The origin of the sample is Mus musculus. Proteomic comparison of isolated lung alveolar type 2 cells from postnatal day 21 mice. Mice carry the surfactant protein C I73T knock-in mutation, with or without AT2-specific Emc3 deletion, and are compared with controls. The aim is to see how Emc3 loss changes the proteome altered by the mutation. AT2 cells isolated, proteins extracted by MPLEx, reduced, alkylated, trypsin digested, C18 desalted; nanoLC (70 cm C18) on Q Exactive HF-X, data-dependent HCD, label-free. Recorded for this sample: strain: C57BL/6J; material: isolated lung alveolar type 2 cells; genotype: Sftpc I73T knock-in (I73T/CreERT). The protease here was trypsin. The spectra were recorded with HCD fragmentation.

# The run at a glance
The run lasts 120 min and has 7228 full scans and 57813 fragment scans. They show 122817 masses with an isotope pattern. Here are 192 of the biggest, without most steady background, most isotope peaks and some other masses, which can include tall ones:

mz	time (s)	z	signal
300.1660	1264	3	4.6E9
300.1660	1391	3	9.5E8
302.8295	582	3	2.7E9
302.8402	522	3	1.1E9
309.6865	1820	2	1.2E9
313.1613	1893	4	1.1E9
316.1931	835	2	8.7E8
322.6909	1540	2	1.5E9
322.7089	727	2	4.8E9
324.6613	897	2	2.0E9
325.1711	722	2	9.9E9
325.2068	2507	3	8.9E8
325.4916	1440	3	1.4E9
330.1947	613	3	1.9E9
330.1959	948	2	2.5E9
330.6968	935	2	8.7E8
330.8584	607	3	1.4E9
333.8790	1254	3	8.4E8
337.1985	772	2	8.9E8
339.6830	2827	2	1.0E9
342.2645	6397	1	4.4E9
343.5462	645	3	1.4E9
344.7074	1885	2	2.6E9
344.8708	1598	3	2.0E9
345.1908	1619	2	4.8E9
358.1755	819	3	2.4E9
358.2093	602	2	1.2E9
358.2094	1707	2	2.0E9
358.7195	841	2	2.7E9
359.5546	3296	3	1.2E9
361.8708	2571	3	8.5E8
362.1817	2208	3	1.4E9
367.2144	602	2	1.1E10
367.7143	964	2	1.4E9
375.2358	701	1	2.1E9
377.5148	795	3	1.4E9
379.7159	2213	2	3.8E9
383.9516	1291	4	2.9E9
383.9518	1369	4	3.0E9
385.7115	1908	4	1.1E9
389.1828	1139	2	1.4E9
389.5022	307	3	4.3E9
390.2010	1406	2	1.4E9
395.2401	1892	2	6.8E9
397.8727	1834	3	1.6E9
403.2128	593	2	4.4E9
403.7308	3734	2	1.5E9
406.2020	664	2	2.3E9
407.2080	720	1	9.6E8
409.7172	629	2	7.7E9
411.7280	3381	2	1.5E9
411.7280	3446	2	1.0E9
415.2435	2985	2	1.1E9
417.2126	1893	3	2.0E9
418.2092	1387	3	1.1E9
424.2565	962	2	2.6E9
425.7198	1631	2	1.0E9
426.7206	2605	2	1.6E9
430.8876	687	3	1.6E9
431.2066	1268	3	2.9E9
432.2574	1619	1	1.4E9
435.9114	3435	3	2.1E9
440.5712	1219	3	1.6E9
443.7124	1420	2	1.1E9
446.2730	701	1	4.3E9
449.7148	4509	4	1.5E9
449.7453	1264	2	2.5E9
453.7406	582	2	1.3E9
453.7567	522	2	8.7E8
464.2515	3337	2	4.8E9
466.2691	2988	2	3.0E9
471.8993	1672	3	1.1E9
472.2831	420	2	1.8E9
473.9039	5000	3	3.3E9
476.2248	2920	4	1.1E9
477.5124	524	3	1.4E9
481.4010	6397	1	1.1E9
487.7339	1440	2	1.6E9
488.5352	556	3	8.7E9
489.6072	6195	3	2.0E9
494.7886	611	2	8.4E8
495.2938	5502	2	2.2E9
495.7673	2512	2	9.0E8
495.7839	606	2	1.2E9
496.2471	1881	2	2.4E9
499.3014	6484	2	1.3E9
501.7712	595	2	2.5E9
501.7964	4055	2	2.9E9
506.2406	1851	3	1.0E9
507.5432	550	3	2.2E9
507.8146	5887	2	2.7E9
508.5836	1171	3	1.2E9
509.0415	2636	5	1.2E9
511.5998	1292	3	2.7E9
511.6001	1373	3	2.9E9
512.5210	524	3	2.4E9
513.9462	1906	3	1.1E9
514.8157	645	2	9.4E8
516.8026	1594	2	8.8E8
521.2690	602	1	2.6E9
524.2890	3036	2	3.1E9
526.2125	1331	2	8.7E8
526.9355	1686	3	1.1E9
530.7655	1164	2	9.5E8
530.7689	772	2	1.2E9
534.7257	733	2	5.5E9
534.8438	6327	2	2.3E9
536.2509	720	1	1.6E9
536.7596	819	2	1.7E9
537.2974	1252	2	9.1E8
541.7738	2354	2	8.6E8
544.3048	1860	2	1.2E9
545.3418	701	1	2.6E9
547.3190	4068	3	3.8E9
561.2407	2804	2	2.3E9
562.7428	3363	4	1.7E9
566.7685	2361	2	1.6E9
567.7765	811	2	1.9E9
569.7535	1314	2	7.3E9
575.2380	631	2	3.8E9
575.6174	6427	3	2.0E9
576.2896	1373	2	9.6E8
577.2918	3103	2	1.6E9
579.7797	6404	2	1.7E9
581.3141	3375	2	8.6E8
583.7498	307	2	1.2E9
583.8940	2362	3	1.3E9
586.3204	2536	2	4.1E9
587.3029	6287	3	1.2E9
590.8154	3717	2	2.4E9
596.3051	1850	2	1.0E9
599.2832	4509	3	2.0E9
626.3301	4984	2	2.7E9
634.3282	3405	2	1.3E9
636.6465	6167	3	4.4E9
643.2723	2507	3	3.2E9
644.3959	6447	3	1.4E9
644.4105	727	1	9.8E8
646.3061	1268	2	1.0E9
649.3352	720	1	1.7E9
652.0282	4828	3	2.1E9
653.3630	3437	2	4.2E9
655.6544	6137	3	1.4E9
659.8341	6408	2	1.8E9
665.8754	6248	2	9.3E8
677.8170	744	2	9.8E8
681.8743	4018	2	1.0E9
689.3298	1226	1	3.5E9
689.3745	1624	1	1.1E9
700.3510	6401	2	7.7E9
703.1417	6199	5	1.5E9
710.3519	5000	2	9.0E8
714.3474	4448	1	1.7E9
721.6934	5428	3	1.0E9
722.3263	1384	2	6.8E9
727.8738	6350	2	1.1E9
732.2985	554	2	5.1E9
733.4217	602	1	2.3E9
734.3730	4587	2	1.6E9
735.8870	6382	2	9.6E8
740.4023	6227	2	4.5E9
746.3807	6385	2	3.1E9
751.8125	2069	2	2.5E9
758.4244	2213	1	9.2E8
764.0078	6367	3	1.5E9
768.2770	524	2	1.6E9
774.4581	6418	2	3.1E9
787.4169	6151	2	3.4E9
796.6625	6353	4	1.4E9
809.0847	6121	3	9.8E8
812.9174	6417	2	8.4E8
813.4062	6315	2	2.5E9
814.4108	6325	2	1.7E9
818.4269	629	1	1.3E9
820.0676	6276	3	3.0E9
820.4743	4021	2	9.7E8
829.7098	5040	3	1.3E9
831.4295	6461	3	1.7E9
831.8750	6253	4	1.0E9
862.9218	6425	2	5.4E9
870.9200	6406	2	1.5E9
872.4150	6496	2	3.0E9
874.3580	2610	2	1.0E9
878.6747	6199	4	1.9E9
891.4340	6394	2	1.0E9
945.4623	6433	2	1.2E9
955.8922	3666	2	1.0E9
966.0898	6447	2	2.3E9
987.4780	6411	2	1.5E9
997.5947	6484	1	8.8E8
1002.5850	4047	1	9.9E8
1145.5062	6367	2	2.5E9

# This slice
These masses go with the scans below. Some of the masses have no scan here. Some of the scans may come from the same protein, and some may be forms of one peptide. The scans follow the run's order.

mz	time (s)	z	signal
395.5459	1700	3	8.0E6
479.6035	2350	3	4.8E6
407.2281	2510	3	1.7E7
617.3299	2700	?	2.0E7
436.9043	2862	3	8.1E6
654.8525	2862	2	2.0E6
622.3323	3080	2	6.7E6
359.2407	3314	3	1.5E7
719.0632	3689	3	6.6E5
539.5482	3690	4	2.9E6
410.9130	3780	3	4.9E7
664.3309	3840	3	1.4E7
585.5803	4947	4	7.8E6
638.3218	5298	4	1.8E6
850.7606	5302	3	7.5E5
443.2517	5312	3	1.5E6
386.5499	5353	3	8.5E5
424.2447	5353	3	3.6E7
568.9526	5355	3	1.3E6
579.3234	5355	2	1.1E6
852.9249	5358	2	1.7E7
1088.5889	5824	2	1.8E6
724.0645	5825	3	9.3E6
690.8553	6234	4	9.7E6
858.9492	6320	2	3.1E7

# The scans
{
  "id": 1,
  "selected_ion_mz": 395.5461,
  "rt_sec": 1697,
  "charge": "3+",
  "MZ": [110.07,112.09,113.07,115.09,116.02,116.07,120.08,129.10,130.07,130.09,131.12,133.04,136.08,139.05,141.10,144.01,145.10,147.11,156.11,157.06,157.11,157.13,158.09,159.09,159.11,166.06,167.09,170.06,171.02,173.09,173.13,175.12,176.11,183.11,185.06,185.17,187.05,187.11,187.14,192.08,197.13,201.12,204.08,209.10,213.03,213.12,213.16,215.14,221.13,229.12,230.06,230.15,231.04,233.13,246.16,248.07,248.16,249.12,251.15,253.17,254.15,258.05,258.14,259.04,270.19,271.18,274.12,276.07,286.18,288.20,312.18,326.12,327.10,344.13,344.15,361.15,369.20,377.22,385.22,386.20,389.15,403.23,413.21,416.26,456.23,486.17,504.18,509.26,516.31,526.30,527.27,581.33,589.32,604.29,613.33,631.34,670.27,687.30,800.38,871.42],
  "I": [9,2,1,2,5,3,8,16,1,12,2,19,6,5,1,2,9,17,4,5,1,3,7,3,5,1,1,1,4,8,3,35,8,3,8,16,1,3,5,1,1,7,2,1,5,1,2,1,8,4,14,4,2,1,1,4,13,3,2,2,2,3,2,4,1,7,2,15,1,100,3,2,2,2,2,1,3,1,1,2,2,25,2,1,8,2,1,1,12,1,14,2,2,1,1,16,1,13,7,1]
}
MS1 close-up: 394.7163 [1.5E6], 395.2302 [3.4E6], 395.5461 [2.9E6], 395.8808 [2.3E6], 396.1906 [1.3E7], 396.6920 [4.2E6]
Rank 1: LVTALC(+57.02)ASGHR, 0.99
Interpreted peaks: [(175.12, "y1"), (133.04, "immonium C(cam)"), (185.17, "a2"), (527.27, "y5"), (687.30, "y6"), (110.07, "immonium H"), (456.23, "y4"), (800.38, "y7"), (158.09, "y1-17"), (312.18, "y2"), (369.20, "y3"), (112.09, "immonium R-17"), (213.16, "b2"), (871.42, "y8"), (157.11, "y1-18"), (670.27, "y6-17"), (286.18, "int. TAL"), (509.26, "y5-18")]

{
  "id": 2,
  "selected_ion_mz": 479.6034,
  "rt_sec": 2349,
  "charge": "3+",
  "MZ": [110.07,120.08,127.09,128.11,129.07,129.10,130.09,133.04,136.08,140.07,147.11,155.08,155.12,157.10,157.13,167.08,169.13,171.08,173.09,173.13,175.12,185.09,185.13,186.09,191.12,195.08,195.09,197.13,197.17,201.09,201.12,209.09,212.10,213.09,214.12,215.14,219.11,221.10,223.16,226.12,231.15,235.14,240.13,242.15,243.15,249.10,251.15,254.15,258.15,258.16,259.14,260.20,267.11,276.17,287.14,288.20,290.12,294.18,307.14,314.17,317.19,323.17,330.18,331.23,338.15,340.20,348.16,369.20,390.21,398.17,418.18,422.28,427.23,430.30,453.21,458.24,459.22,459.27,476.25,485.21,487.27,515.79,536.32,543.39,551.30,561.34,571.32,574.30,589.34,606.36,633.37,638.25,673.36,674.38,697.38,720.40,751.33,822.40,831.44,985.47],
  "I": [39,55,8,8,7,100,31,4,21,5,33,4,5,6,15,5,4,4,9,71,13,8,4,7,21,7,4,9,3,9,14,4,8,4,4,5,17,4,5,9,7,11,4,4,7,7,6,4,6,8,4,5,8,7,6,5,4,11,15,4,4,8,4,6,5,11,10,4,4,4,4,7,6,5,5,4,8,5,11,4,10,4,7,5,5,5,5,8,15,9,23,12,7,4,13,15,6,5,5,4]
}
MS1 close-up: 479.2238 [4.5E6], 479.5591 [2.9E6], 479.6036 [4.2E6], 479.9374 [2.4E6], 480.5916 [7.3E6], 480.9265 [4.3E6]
Rank 1: KFAELQSPNKFK, 0.99
Interpreted peaks: [(129.10, "y1-18"), (120.08, "immonium F"), (147.11, "y1"), (130.09, "y1-17"), (633.37, "y5"), (720.40, "y6"), (589.34, "b5"), (476.25, "b4"), (294.18, "y2"), (340.20, "int. PNK"), (487.27, "int. PNKF"), (348.16, "int. FAE"), (258.16, "b2-18"), (459.22, "b4-17"), (422.28, "y3"), (536.32, "y4"), (276.17, "b2"), (427.23, "int. SPNK"), (571.32, "b5-18"), (831.44, "y7-17"), (561.34, "a5"), (314.17, "int. AEL"), (259.14, "b2-17"), (390.21, "int. NKF"), (458.24, "b4-18"), (330.18, "b3-17"), (317.19, "y5^2+")]

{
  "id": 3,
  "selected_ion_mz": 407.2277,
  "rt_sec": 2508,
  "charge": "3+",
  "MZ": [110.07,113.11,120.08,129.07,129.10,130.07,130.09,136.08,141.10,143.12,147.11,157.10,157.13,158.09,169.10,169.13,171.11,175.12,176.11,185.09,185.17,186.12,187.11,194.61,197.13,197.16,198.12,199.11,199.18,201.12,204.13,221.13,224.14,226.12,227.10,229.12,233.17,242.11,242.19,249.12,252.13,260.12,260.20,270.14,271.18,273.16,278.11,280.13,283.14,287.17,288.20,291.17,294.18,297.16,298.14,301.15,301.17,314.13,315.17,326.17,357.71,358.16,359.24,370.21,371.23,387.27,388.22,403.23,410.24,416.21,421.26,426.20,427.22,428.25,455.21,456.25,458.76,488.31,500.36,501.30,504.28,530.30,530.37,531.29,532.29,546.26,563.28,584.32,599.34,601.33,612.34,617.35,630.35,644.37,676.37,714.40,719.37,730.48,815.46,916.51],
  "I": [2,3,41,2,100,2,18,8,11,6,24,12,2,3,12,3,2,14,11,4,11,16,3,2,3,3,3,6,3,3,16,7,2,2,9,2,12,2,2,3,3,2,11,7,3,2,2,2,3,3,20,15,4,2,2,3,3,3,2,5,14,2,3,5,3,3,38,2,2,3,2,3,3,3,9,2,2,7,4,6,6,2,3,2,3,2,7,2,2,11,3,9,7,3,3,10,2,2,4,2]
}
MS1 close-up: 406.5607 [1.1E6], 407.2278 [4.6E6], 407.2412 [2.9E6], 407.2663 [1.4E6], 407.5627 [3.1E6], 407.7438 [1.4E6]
Rank 1: GVFTK(+57.02)ELPSGK, 0.75 / another sequence or form, 0.25
Interpreted peaks: [(129.10, "a2"), (120.08, "immonium F"), (388.22, "y4"), (147.11, "y1"), (130.09, "y1-17"), (204.13, "y2"), (186.12, "y2-18"), (291.17, "y3"), (157.10, "b2"), (630.35, "y6"), (221.13, "int. FT-28"), (563.28, "int. FTK(+57.02)E"), (501.30, "y5"), (370.21, "y4-18"), (815.46, "y7"), (185.09, "int. PS"), (612.34, "y6-18"), (416.21, "int. TK(+57.02)E"), (287.17, "int. TK(+57.02)"), (249.12, "int. FT"), (428.25, "int. K(+57.02)EL"), (187.11, "y2-17"), (532.29, "y9^2+"), (427.22, "int. ELPS"), (458.76, "y8^2+"), (194.61, "y4^2+"), (719.37, "b6"), (242.11, "int. PSG"), (273.16, "y3-18"), (916.51, "y8"), (315.17, "int. K(+57.02)E"), (297.16, "int. K(+57.02)E-18"), (410.24, "int. K(+57.02)EL-18")]

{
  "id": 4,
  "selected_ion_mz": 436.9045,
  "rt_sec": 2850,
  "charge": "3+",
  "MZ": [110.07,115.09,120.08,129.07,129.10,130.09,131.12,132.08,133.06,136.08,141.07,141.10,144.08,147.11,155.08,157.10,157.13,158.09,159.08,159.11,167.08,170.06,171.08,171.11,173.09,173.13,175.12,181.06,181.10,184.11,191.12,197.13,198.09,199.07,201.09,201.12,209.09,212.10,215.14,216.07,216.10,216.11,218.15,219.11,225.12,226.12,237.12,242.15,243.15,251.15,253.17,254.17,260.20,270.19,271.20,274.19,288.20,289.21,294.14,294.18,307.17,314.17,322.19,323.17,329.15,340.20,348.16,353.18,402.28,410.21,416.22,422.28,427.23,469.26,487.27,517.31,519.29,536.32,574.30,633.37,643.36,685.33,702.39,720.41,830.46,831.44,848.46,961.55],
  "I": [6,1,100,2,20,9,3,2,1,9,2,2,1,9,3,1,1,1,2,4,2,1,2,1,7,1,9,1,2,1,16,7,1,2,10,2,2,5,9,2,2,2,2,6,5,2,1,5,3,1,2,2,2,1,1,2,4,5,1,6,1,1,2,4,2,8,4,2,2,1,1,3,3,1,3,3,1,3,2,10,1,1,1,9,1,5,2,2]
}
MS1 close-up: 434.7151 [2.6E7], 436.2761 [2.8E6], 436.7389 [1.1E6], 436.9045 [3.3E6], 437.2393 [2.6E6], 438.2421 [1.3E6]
Compared with scan 2, the neutral mass is about 128.10 Da lighter. Shared peaks include scan 2's y1, y2, y3, y4, y5 and y6. Shifted by that mass: scan 2's b4 to 348.16 (b3 here).
Rank 1: FAELQSPNKFK, 0.99
Interpreted peaks: [(120.08, "immonium F"), (129.10, "y1-18"), (191.12, "a2"), (633.37, "y5"), (201.09, "int. AE"), (147.11, "y1"), (720.41, "y6"), (130.09, "y1-17"), (340.20, "int. PNK"), (173.09, "int. AE-28"), (294.18, "y2"), (219.11, "b2"), (242.15, "int. LQ"), (831.44, "y7-17"), (212.10, "int. PN"), (348.16, "b3"), (487.27, "int. PNKF"), (243.15, "int. NK"), (422.28, "y3"), (427.23, "int. SPNK"), (536.32, "y4"), (961.55, "y8"), (848.46, "y7"), (216.10, "int. QS"), (198.09, "int. QS-18"), (830.46, "y7-18"), (416.22, "y7-17^2+"), (184.11, "int. PN-28"), (702.39, "y6-18"), (314.17, "int. AEL"), (519.29, "y4-17")]

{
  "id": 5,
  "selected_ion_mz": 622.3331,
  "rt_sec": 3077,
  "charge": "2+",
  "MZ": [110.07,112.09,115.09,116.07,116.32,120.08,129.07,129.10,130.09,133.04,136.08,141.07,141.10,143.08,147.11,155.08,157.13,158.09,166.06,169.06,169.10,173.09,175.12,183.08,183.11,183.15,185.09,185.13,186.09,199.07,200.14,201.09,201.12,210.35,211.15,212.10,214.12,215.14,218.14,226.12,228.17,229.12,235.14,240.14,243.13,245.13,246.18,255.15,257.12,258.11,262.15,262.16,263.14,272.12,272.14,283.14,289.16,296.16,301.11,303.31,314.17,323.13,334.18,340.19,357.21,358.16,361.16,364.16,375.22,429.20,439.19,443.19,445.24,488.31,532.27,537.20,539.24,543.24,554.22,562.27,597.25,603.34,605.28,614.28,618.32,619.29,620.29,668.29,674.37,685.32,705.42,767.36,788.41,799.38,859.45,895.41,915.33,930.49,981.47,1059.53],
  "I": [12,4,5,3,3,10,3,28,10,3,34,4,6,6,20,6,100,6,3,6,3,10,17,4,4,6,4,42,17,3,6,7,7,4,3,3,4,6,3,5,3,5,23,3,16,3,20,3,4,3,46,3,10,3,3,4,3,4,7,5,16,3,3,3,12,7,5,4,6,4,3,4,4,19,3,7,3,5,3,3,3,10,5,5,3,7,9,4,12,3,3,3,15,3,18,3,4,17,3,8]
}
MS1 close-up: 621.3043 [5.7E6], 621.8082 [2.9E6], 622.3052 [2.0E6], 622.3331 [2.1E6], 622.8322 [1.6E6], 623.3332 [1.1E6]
Rank 1: ALEAANADLEVK, 0.95 / ALEAANGELEVK, 0.05
Interpreted peaks (top candidate): [(157.13, "a2"), (185.13, "b2"), (129.10, "y1-18"), (246.18, "y2"), (147.11, "y1"), (488.31, "y4"), (859.45, "y8"), (930.49, "y9"), (314.17, "b3"), (788.41, "y7"), (674.37, "y6"), (357.21, "y3-18"), (603.34, "y5"), (130.09, "y1-17"), (1059.53, "y10"), (358.16, "int. DLE"), (301.11, "int. NAD"), (375.22, "y3"), (296.16, "b3-18"), (257.12, "int. AAN"), (429.20, "int. ADLE"), (272.12, "int. EAA"), (228.17, "y2-18")]

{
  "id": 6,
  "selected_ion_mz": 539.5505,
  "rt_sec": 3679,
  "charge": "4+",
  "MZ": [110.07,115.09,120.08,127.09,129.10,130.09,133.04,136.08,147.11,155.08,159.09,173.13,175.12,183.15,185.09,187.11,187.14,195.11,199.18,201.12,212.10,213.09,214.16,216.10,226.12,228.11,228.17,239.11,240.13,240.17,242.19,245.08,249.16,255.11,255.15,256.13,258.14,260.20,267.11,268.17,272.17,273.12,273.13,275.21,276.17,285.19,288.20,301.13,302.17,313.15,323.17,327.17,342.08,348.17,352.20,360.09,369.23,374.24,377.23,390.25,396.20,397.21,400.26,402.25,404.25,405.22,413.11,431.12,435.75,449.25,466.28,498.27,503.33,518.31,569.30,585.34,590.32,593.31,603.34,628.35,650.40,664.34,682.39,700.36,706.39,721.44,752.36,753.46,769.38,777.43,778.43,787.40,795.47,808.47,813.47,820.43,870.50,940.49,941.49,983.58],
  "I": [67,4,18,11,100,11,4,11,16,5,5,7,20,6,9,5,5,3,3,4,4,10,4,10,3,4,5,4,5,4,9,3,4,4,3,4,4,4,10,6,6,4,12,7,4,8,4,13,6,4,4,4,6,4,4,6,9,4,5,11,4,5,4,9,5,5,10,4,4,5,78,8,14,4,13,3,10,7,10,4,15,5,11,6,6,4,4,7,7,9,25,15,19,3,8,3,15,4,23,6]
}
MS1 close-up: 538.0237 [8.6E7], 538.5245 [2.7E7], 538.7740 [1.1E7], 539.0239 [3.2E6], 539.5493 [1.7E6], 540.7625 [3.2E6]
Rank 1: KLASQGDSIGSQLGPIHPPPR, 0.90
Interpreted peaks: [(466.28, "y4"), (110.07, "immonium H"), (175.12, "y1"), (870.50, "y8"), (787.40, "b8"), (603.34, "y5"), (242.19, "b2"), (369.23, "y3"), (813.47, "y7"), (769.38, "b8-18"), (302.17, "y5^2+"), (272.17, "y2"), (983.58, "y9"), (268.17, "int. LGP"), (700.36, "b7"), (240.13, "int. SIG-18"), (405.22, "int. GPIH"), (449.25, "y4-17"), (255.11, "int. SQG-18"), (273.12, "int. SQG"), (352.20, "y3-17"), (435.75, "y8^2+"), (628.35, "y12^2+"), (400.26, "b4"), (258.14, "int. SIG"), (255.15, "y2-17"), (585.34, "b6")]
Likely co-fragmented peptide: HYLFDVQR (2+), giving b2 301.13, y3 402.25, y5 664.34, y6 777.43, y7 940.49

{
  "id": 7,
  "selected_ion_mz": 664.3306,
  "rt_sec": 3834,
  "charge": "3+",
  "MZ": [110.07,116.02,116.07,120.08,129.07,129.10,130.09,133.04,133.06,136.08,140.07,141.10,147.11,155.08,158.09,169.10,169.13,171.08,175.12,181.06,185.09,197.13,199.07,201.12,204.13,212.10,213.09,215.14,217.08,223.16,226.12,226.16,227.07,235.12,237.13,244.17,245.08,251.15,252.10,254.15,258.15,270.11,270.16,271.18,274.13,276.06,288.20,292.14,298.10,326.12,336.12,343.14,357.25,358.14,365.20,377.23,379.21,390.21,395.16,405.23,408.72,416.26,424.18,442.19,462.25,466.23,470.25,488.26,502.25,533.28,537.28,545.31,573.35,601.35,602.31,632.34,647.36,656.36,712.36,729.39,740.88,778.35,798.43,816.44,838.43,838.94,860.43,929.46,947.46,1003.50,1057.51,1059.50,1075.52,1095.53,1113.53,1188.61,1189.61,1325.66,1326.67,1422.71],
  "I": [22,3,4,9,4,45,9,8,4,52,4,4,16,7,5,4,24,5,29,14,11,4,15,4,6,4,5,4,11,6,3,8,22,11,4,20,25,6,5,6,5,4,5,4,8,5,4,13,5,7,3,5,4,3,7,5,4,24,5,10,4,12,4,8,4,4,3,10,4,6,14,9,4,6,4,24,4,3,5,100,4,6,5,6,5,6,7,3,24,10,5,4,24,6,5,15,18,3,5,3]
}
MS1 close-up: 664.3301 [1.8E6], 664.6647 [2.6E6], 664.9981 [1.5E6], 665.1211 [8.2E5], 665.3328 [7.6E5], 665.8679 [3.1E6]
Rank 1: EDAPVGPHLQSMPSEQIR, 0.99
Interpreted peaks: [(729.39, "y6"), (175.12, "y1"), (245.08, "b2"), (947.46, "y8"), (1075.52, "y9"), (632.34, "y5"), (227.07, "b2-18"), (110.07, "immonium H"), (1189.61, "y10 M+1"), (1188.61, "y10"), (292.14, "int. GPH"), (416.26, "y3"), (217.08, "a2"), (405.23, "int. GPHL"), (488.26, "int. PVGPH"), (545.31, "y4"), (442.19, "int. PSEQ"), (860.43, "y7"), (365.20, "y6^2+"), (838.94, "y15^2+ M+1"), (601.35, "int. PVGPHL"), (254.15, "int. PVG"), (712.36, "y6-17"), (1326.67, "y11 M+1"), (1057.51, "y9-18"), (395.16, "b4-18"), (298.10, "b3-18"), (1113.53, "b11-18"), (838.43, "y15^2+"), (158.09, "y1-17"), (288.20, "y2"), (271.18, "y2-17"), (379.21, "int. HLQ"), (1325.66, "y11"), (1422.71, "y12")]

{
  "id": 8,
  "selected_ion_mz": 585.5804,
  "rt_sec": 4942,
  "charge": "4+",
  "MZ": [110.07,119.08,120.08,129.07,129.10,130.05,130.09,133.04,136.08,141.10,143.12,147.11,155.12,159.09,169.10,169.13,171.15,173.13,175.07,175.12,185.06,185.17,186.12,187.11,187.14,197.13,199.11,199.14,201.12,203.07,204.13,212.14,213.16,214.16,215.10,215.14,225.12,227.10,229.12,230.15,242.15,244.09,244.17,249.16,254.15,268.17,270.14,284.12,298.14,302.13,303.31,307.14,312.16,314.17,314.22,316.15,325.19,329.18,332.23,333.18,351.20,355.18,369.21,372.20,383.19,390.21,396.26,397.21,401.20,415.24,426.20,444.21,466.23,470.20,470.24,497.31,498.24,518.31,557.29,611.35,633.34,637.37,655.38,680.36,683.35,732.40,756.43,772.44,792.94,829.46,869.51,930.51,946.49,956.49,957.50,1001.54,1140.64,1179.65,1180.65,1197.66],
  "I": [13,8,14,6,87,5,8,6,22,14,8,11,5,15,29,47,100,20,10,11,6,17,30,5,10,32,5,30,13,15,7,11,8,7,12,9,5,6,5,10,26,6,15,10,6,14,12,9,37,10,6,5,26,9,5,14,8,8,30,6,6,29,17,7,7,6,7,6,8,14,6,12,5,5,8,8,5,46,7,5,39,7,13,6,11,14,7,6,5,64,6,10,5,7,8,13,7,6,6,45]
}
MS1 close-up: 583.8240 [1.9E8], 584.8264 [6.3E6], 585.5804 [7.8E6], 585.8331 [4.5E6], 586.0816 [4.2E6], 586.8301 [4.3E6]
Rank 1: VVDSLQLTGTKPVATPVDWK(+57.02)K, 0.65 / VVDSLQLTGTKPVATPVDWKK(+57.02), 0.05 / another sequence or form, 0.30
Interpreted peaks (top candidate): [(171.15, "a2"), (129.10, "y1-18"), (829.46, "y6"), (518.31, "y3"), (1197.66, "y10"), (633.34, "y4"), (298.14, "int. DSL-18"), (332.23, "y2"), (199.14, "b2"), (312.16, "int. PVD"), (369.21, "int. PVAT"), (159.09, "immonium W"), (268.17, "int. PVA"), (316.15, "int. DSL"), (732.40, "y5"), (415.24, "y6^2+"), (1001.54, "y8"), (270.14, "int. ATP"), (444.21, "int. DSLQ"), (683.35, "int. PVDWK(+57.02)"), (147.11, "y1"), (930.51, "y7"), (302.13, "int. VDS"), (284.12, "int. VDS-18"), (314.17, "b3"), (401.20, "b4"), (130.09, "y1-17"), (329.18, "int. SLQ"), (396.26, "int. KPVA"), (383.19, "b4-18"), (1180.65, "y10-18 M+1"), (1179.65, "y10-18"), (314.22, "y2-18"), (498.24, "int. PVDW"), (792.94, "y14^2+"), (611.35, "b12-18^2+")]

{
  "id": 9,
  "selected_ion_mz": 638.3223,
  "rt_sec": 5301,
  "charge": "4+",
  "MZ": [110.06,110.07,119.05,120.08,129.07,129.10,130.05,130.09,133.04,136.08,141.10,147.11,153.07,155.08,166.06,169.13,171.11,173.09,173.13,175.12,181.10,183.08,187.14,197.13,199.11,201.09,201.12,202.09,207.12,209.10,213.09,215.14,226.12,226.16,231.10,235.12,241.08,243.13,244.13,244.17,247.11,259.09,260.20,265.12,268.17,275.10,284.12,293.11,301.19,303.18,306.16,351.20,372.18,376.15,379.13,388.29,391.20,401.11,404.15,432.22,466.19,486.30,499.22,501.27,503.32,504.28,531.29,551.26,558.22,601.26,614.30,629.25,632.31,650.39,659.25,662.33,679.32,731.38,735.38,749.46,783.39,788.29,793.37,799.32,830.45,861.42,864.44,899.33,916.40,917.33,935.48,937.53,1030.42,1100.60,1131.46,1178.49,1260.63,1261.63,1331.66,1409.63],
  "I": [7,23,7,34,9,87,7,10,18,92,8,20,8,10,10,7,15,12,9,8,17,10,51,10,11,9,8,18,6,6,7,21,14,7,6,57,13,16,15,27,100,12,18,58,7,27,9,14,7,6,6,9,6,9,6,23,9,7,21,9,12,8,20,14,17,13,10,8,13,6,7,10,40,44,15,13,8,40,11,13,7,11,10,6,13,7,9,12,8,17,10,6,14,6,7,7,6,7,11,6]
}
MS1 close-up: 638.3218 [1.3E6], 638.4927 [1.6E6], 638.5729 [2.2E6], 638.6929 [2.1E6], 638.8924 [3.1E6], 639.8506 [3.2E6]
Rank 1: KGESVMVVPTLSEEEAK(+57.02)QC(+57.02)FPK, 0.90
Interpreted peaks: [(129.10, "y1-18"), (731.38, "b7"), (632.31, "b6"), (120.08, "immonium F"), (244.17, "y2"), (147.11, "y1"), (133.04, "immonium C(cam)"), (501.27, "b5"), (830.45, "b8"), (935.48, "y7"), (130.09, "y1-17"), (864.44, "y6"), (679.32, "y5"), (551.26, "y4"), (226.16, "y2-18"), (614.30, "b6-18"), (1409.63, "y11")]

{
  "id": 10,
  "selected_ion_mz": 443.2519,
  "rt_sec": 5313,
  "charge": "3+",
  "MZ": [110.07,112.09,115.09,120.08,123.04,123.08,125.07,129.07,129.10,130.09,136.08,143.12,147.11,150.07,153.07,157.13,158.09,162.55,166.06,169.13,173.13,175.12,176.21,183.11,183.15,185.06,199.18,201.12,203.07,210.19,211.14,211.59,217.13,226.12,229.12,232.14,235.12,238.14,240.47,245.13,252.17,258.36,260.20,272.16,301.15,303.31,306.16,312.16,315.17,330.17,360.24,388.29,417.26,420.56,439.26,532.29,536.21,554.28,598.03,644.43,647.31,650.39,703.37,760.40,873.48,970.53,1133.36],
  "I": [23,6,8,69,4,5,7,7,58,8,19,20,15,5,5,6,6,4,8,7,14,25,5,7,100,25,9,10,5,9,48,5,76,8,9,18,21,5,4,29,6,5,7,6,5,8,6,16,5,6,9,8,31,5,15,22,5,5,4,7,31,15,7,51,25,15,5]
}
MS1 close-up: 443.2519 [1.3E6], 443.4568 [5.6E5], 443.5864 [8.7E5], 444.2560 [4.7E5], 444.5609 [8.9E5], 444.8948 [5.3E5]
Rank 1: LPFPIIDDK(+57.02)GR, 0.75 / another sequence or form, 0.25
Interpreted peaks: [(183.15, "a2"), (217.13, "int. PF-28"), (120.08, "immonium F"), (760.40, "y6"), (211.14, "b2"), (417.26, "y3"), (647.31, "y5"), (245.13, "int. PF"), (873.48, "y7"), (175.12, "y1"), (532.29, "y4"), (232.14, "y2"), (970.53, "y8"), (439.26, "int. PIID"), (201.12, "int. ID-28"), (229.12, "int. ID"), (112.09, "immonium R-17"), (158.09, "y1-17"), (554.28, "int. PIIDD"), (301.15, "int. DK(+57.02)")]

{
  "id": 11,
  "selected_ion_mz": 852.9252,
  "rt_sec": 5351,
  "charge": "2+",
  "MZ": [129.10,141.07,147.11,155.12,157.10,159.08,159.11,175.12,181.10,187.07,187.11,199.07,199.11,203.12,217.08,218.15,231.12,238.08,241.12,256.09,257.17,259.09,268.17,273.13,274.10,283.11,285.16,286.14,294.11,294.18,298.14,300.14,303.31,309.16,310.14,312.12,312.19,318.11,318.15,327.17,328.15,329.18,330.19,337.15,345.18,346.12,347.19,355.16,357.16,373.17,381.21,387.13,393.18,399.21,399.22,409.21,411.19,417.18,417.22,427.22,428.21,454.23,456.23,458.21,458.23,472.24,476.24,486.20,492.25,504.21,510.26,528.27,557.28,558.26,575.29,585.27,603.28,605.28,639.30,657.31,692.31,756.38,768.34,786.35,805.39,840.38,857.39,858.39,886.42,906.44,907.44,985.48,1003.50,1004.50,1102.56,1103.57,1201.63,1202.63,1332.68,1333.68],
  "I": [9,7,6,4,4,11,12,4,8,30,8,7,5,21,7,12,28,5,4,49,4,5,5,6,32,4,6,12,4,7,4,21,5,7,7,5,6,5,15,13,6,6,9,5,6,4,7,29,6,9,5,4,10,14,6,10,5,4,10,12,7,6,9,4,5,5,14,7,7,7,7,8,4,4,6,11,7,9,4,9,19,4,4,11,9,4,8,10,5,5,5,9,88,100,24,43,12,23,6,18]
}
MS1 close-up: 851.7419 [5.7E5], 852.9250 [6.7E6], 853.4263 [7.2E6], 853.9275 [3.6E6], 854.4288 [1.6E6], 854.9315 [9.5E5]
Rank 1: GESVMVVPTLSEEEAK, 0.99
Interpreted peaks: [(1004.50, "y9 M+1"), (1003.50, "y9"), (256.09, "b3-18"), (274.10, "b3"), (187.07, "b2"), (355.16, "b4-18"), (1102.56, "y10"), (300.14, "int. SVM-18"), (692.31, "y6"), (318.15, "int. SVM"), (476.24, "y4"), (1201.63, "y11"), (218.15, "y2"), (159.08, "a2"), (585.27, "b6-18"), (417.22, "int. SVMV"), (985.48, "y9-18"), (129.10, "y1-18"), (657.31, "int. PTLSEE"), (373.17, "b4"), (330.19, "int. VMV"), (805.39, "y7"), (605.28, "y5"), (528.27, "int. PTLSE"), (294.18, "int. PTL-18"), (347.19, "y3"), (603.28, "b6"), (486.20, "b5-18"), (504.21, "b5"), (399.22, "int. PTLS"), (312.19, "int. PTL"), (1332.68, "y12"), (329.18, "y3-18"), (345.18, "a4"), (575.29, "a6"), (147.11, "y1"), (907.44, "y8 M+1"), (906.44, "y8"), (458.23, "y4-18"), (346.12, "int. SEE")]

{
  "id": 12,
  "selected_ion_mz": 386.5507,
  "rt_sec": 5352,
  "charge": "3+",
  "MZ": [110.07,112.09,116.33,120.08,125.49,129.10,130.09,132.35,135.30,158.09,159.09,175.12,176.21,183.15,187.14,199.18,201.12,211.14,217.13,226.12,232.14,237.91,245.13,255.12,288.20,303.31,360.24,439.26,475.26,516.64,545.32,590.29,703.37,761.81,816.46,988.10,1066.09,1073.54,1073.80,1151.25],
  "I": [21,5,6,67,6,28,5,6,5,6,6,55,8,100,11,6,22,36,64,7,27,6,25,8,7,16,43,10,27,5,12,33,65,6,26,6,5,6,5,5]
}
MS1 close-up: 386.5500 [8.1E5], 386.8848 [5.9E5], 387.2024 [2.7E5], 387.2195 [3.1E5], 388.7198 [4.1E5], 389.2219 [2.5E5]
Rank 1: PFPIIDDKGR, 0.99
Interpreted peaks: [(183.15, "int. PI-28"), (120.08, "immonium F"), (703.37, "y6"), (217.13, "a2"), (175.12, "y1"), (360.24, "y3"), (211.14, "int. PI"), (590.29, "y5"), (232.14, "y2"), (475.26, "y4"), (816.46, "y7"), (245.13, "b2"), (439.26, "int. PIID"), (158.09, "y1-17"), (112.09, "immonium R-17")]

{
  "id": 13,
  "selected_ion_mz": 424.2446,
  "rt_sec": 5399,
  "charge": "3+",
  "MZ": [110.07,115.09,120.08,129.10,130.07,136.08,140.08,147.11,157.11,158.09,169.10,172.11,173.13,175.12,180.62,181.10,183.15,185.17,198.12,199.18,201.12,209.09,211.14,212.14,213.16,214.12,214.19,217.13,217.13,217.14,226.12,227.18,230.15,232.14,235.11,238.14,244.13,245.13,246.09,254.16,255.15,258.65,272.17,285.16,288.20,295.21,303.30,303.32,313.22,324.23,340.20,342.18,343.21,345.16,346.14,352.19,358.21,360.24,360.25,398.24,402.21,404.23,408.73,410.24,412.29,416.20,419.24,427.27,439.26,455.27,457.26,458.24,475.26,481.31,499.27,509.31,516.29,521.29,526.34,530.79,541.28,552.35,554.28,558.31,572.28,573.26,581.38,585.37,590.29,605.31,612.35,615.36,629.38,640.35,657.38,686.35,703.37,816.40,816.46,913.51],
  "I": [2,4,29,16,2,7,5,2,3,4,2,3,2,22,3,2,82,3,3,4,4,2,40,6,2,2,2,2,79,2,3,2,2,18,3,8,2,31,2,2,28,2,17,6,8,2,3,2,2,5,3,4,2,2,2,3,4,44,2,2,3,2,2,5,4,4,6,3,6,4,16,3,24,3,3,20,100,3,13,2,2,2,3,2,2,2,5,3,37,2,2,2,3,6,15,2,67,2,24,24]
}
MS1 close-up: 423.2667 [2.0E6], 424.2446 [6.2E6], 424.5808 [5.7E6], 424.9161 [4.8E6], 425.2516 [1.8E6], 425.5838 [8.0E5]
Compared with scan 12, this peptide measures about 113.08 Da heavier. The two peak together, so the shorter may have broken off the longer in the ion source. Shared peaks include that scan's y1, y2, y3, y4, y5, y6 and y7. Moved by the same mass: that scan's b2 to 358.21 (b3 here).
Rank 1: LPFPIIDDKGR, 0.99
Interpreted peaks: [(183.15, "a2"), (217.13, "int. PF-28"), (703.37, "y6"), (360.24, "y3"), (211.14, "b2"), (590.29, "y5"), (245.13, "int. PF"), (120.08, "immonium F"), (816.46, "y7"), (475.26, "y4"), (913.51, "y8"), (175.12, "y1"), (232.14, "y2"), (457.26, "y8^2+"), (238.14, "y4^2+"), (439.26, "int. PIID"), (324.23, "int. PII"), (199.18, "int. II-28"), (455.27, "b4"), (358.21, "b3"), (158.09, "y1-17"), (342.18, "int. PFP"), (172.11, "y3-17^2+"), (427.27, "a4"), (180.62, "y3^2+"), (554.28, "int. PIIDD"), (340.20, "b3-18"), (458.24, "y4-17"), (352.19, "y6^2+"), (157.11, "y1-18"), (408.73, "y7^2+"), (572.28, "y5-18"), (573.26, "y5-17"), (343.21, "y3-17"), (530.79, "y9^2+"), (244.13, "int. DK"), (227.18, "int. II"), (686.35, "y6-17")]

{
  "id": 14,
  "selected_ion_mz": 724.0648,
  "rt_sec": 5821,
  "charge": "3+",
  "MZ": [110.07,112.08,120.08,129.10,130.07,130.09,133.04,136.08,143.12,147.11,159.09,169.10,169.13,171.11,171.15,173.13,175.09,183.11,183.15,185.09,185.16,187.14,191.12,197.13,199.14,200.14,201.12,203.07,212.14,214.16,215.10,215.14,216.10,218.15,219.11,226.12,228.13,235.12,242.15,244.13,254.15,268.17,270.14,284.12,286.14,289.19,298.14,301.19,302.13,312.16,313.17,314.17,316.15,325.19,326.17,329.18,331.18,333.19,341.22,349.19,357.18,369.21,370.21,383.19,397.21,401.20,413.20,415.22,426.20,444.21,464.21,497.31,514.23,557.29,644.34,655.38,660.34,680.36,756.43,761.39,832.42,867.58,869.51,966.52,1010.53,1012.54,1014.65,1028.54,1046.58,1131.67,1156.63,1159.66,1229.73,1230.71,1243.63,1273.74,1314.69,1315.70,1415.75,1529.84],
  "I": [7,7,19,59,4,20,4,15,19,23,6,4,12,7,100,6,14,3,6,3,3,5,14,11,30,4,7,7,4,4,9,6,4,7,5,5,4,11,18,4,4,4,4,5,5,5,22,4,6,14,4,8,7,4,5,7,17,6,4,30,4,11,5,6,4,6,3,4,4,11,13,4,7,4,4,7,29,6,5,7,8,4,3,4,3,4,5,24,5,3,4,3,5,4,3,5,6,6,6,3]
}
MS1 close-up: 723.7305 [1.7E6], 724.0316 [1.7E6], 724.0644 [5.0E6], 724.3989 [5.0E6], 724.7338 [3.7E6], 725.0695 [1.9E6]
Rank 1: VVDSLQLTGTKPVATPVDW(+15.99)K, 0.75 / another sequence or form, 0.25
Interpreted peaks: [(171.15, "a2"), (129.10, "y1-18"), (349.19, "y2"), (199.14, "b2"), (660.34, "y5"), (1028.54, "y9"), (147.11, "y1"), (298.14, "int. DSL-18"), (130.09, "y1-17"), (331.18, "y2-18"), (312.16, "int. PVD"), (464.21, "y3"), (369.21, "int. PVAT"), (444.21, "int. DSLQ"), (314.17, "b3"), (832.42, "y7"), (316.15, "int. DSL"), (761.39, "y6"), (329.18, "int. SLQ"), (514.23, "int. PVDW(+15.99)"), (383.19, "b4-18"), (159.09, "immonium W"), (1415.75, "y13"), (401.20, "b4"), (302.13, "int. VDS"), (284.12, "int. VDS-18"), (268.17, "int. PVA"), (270.14, "int. ATP"), (1156.63, "y10"), (1012.54, "b19^2+"), (415.22, "int. VDSL"), (413.20, "int. TPVD"), (1010.53, "y9-18")]

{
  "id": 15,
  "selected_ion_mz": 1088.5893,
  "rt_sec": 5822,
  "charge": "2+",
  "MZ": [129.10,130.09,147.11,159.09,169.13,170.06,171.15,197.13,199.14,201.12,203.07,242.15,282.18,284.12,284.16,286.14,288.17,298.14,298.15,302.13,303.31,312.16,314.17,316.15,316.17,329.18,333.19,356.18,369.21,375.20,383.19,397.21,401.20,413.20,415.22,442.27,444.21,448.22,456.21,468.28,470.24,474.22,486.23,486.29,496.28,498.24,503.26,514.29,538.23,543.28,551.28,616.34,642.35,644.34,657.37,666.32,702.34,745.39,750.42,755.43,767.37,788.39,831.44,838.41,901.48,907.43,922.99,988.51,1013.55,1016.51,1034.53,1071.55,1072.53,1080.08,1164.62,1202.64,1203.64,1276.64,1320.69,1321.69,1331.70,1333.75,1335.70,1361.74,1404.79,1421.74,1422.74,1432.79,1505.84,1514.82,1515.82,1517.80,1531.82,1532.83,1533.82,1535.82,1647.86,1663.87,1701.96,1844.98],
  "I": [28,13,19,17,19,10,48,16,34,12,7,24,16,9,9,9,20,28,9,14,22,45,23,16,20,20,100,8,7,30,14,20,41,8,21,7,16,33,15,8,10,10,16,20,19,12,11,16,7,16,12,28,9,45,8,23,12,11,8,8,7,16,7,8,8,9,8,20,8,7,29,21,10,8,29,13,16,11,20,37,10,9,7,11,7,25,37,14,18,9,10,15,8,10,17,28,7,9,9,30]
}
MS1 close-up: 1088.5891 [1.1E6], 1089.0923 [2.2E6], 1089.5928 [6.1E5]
Rank 1: unassigned

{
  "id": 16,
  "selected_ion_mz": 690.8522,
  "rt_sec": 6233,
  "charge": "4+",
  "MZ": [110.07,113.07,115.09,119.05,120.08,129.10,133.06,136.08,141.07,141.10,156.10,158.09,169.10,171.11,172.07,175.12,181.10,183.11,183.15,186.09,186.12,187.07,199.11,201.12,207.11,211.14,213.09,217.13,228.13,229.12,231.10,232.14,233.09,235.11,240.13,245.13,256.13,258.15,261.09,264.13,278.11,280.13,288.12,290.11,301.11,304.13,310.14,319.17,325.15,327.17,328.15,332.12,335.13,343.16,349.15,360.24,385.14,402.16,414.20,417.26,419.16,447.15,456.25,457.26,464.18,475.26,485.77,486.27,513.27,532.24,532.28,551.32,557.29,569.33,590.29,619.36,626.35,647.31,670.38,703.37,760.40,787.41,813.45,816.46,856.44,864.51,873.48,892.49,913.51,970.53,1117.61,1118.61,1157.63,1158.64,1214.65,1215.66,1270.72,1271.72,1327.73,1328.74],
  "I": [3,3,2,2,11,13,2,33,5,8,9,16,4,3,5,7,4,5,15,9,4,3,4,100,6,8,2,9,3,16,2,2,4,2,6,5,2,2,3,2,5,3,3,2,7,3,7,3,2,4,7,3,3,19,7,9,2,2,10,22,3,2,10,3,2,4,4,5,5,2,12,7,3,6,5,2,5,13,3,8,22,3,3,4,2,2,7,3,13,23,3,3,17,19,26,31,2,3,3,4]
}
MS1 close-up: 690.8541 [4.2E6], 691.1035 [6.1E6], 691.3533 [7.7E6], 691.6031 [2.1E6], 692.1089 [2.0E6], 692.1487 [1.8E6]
Rank 1: DINAYNGETPTEKLPFPIIDDK(+57.02)GR, 0.50 / DINAYNGETPTEKLPFPIID(+57.02)DKGR, 0.05 / DINAYNGETPTEK(+57.02)LPFPIIDDKGR, 0.05 / another sequence or form, 0.40
Interpreted peaks (top candidate): [(201.12, "a2"), (136.08, "immonium Y"), (1215.66, "y10 M+1"), (1214.65, "y10"), (970.53, "y8"), (760.40, "y6"), (417.26, "y3"), (343.16, "b3"), (229.12, "b2"), (158.09, "y1-17"), (183.15, "int. LP-28"), (647.31, "y5"), (532.28, "y4"), (120.08, "immonium F"), (414.20, "b4"), (456.25, "int. PTEK"), (186.09, "int. NA"), (217.13, "int. PF-28"), (211.14, "int. LP"), (349.15, "int. NAY"), (301.11, "int. NGE"), (310.14, "int. ETP-18"), (175.12, "y1"), (873.48, "y7"), (328.15, "int. ETP"), (207.11, "int. AY-28"), (569.33, "int. PTEKL"), (240.13, "int. EK-18"), (172.07, "int. NG"), (278.11, "int. YN"), (486.27, "y8^2+ M+1"), (245.13, "int. PF"), (485.77, "y8^2+"), (199.11, "int. TP"), (1328.74, "y11 M+1"), (181.10, "int. TP-18"), (171.11, "int. TP-28"), (1118.61, "y9 M+1"), (335.13, "int. YNG"), (288.12, "int. GET"), (228.13, "int. IN"), (1327.73, "y11"), (1117.61, "y9"), (187.07, "int. GE"), (231.10, "int. ET"), (325.15, "b3-18"), (213.09, "int. ET-18"), (258.15, "int. EK"), (235.11, "int. AY"), (464.18, "int. YNGE"), (402.16, "int. NGET"), (232.14, "y2")]

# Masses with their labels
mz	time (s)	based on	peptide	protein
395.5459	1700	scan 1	LVTALC(+57.02)ASGHR	Dtymk
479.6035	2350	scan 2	KFAELQSPNKFK	Cndp2
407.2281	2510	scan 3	GVFTK(+57.02)ELPSGK (uncertain)	Prdx6, if the peptide is right
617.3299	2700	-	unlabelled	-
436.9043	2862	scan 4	FAELQSPNKFK	Cndp2
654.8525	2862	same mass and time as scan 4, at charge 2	FAELQSPNKFK	Cndp2
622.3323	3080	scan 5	ALEAANADLEVK	Krt13 (or a close relative), a contaminant
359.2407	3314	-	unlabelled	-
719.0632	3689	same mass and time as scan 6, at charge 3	KLASQGDSIGSQLGPIHPPPR	Khsrp
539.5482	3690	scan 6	KLASQGDSIGSQLGPIHPPPR	Khsrp
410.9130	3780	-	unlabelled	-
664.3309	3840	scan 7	EDAPVGPHLQSMPSEQIR	Eif3a
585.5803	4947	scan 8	VVDSLQLTGTKPVATPVDWK(+57.02)K (uncertain)	Prdx6, if the peptide is right
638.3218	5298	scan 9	KGESVMVVPTLSEEEAK(+57.02)QC(+57.02)FPK	Prdx6
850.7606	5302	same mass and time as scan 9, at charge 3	KGESVMVVPTLSEEEAK(+57.02)QC(+57.02)FPK	Prdx6
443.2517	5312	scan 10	LPFPIIDDK(+57.02)GR (uncertain)	Prdx6, if the peptide is right
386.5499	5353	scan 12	PFPIIDDKGR	Prdx6
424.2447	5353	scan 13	LPFPIIDDKGR	Prdx6
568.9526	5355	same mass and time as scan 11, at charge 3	GESVMVVPTLSEEEAK	Prdx6
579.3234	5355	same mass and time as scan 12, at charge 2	PFPIIDDKGR	Prdx6
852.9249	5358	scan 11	GESVMVVPTLSEEEAK	Prdx6
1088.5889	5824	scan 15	unlabelled	-
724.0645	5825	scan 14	VVDSLQLTGTKPVATPVDW(+15.99)K (uncertain)	Prdx6, if the peptide is right
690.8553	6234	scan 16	DINAYNGETPTEKLPFPIIDDK(+57.02)GR (uncertain)	Prdx6, if the peptide is right
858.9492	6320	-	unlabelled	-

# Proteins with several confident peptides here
- Scans 2 and 4: 2 peptides of Cytosolic non-specific dipeptidase (Cndp2, Q9D1A2). These scans cover residues 364-375 of its 475 residues.
- Scans 9, 11, 12 and 13: 4 peptides of Peroxiredoxin-6 (Prdx6, O08709). These scans cover residues 98-108 and 183-204 of its 224 residues. Scans 3, 8, 10, 14 and 16 may belong here too.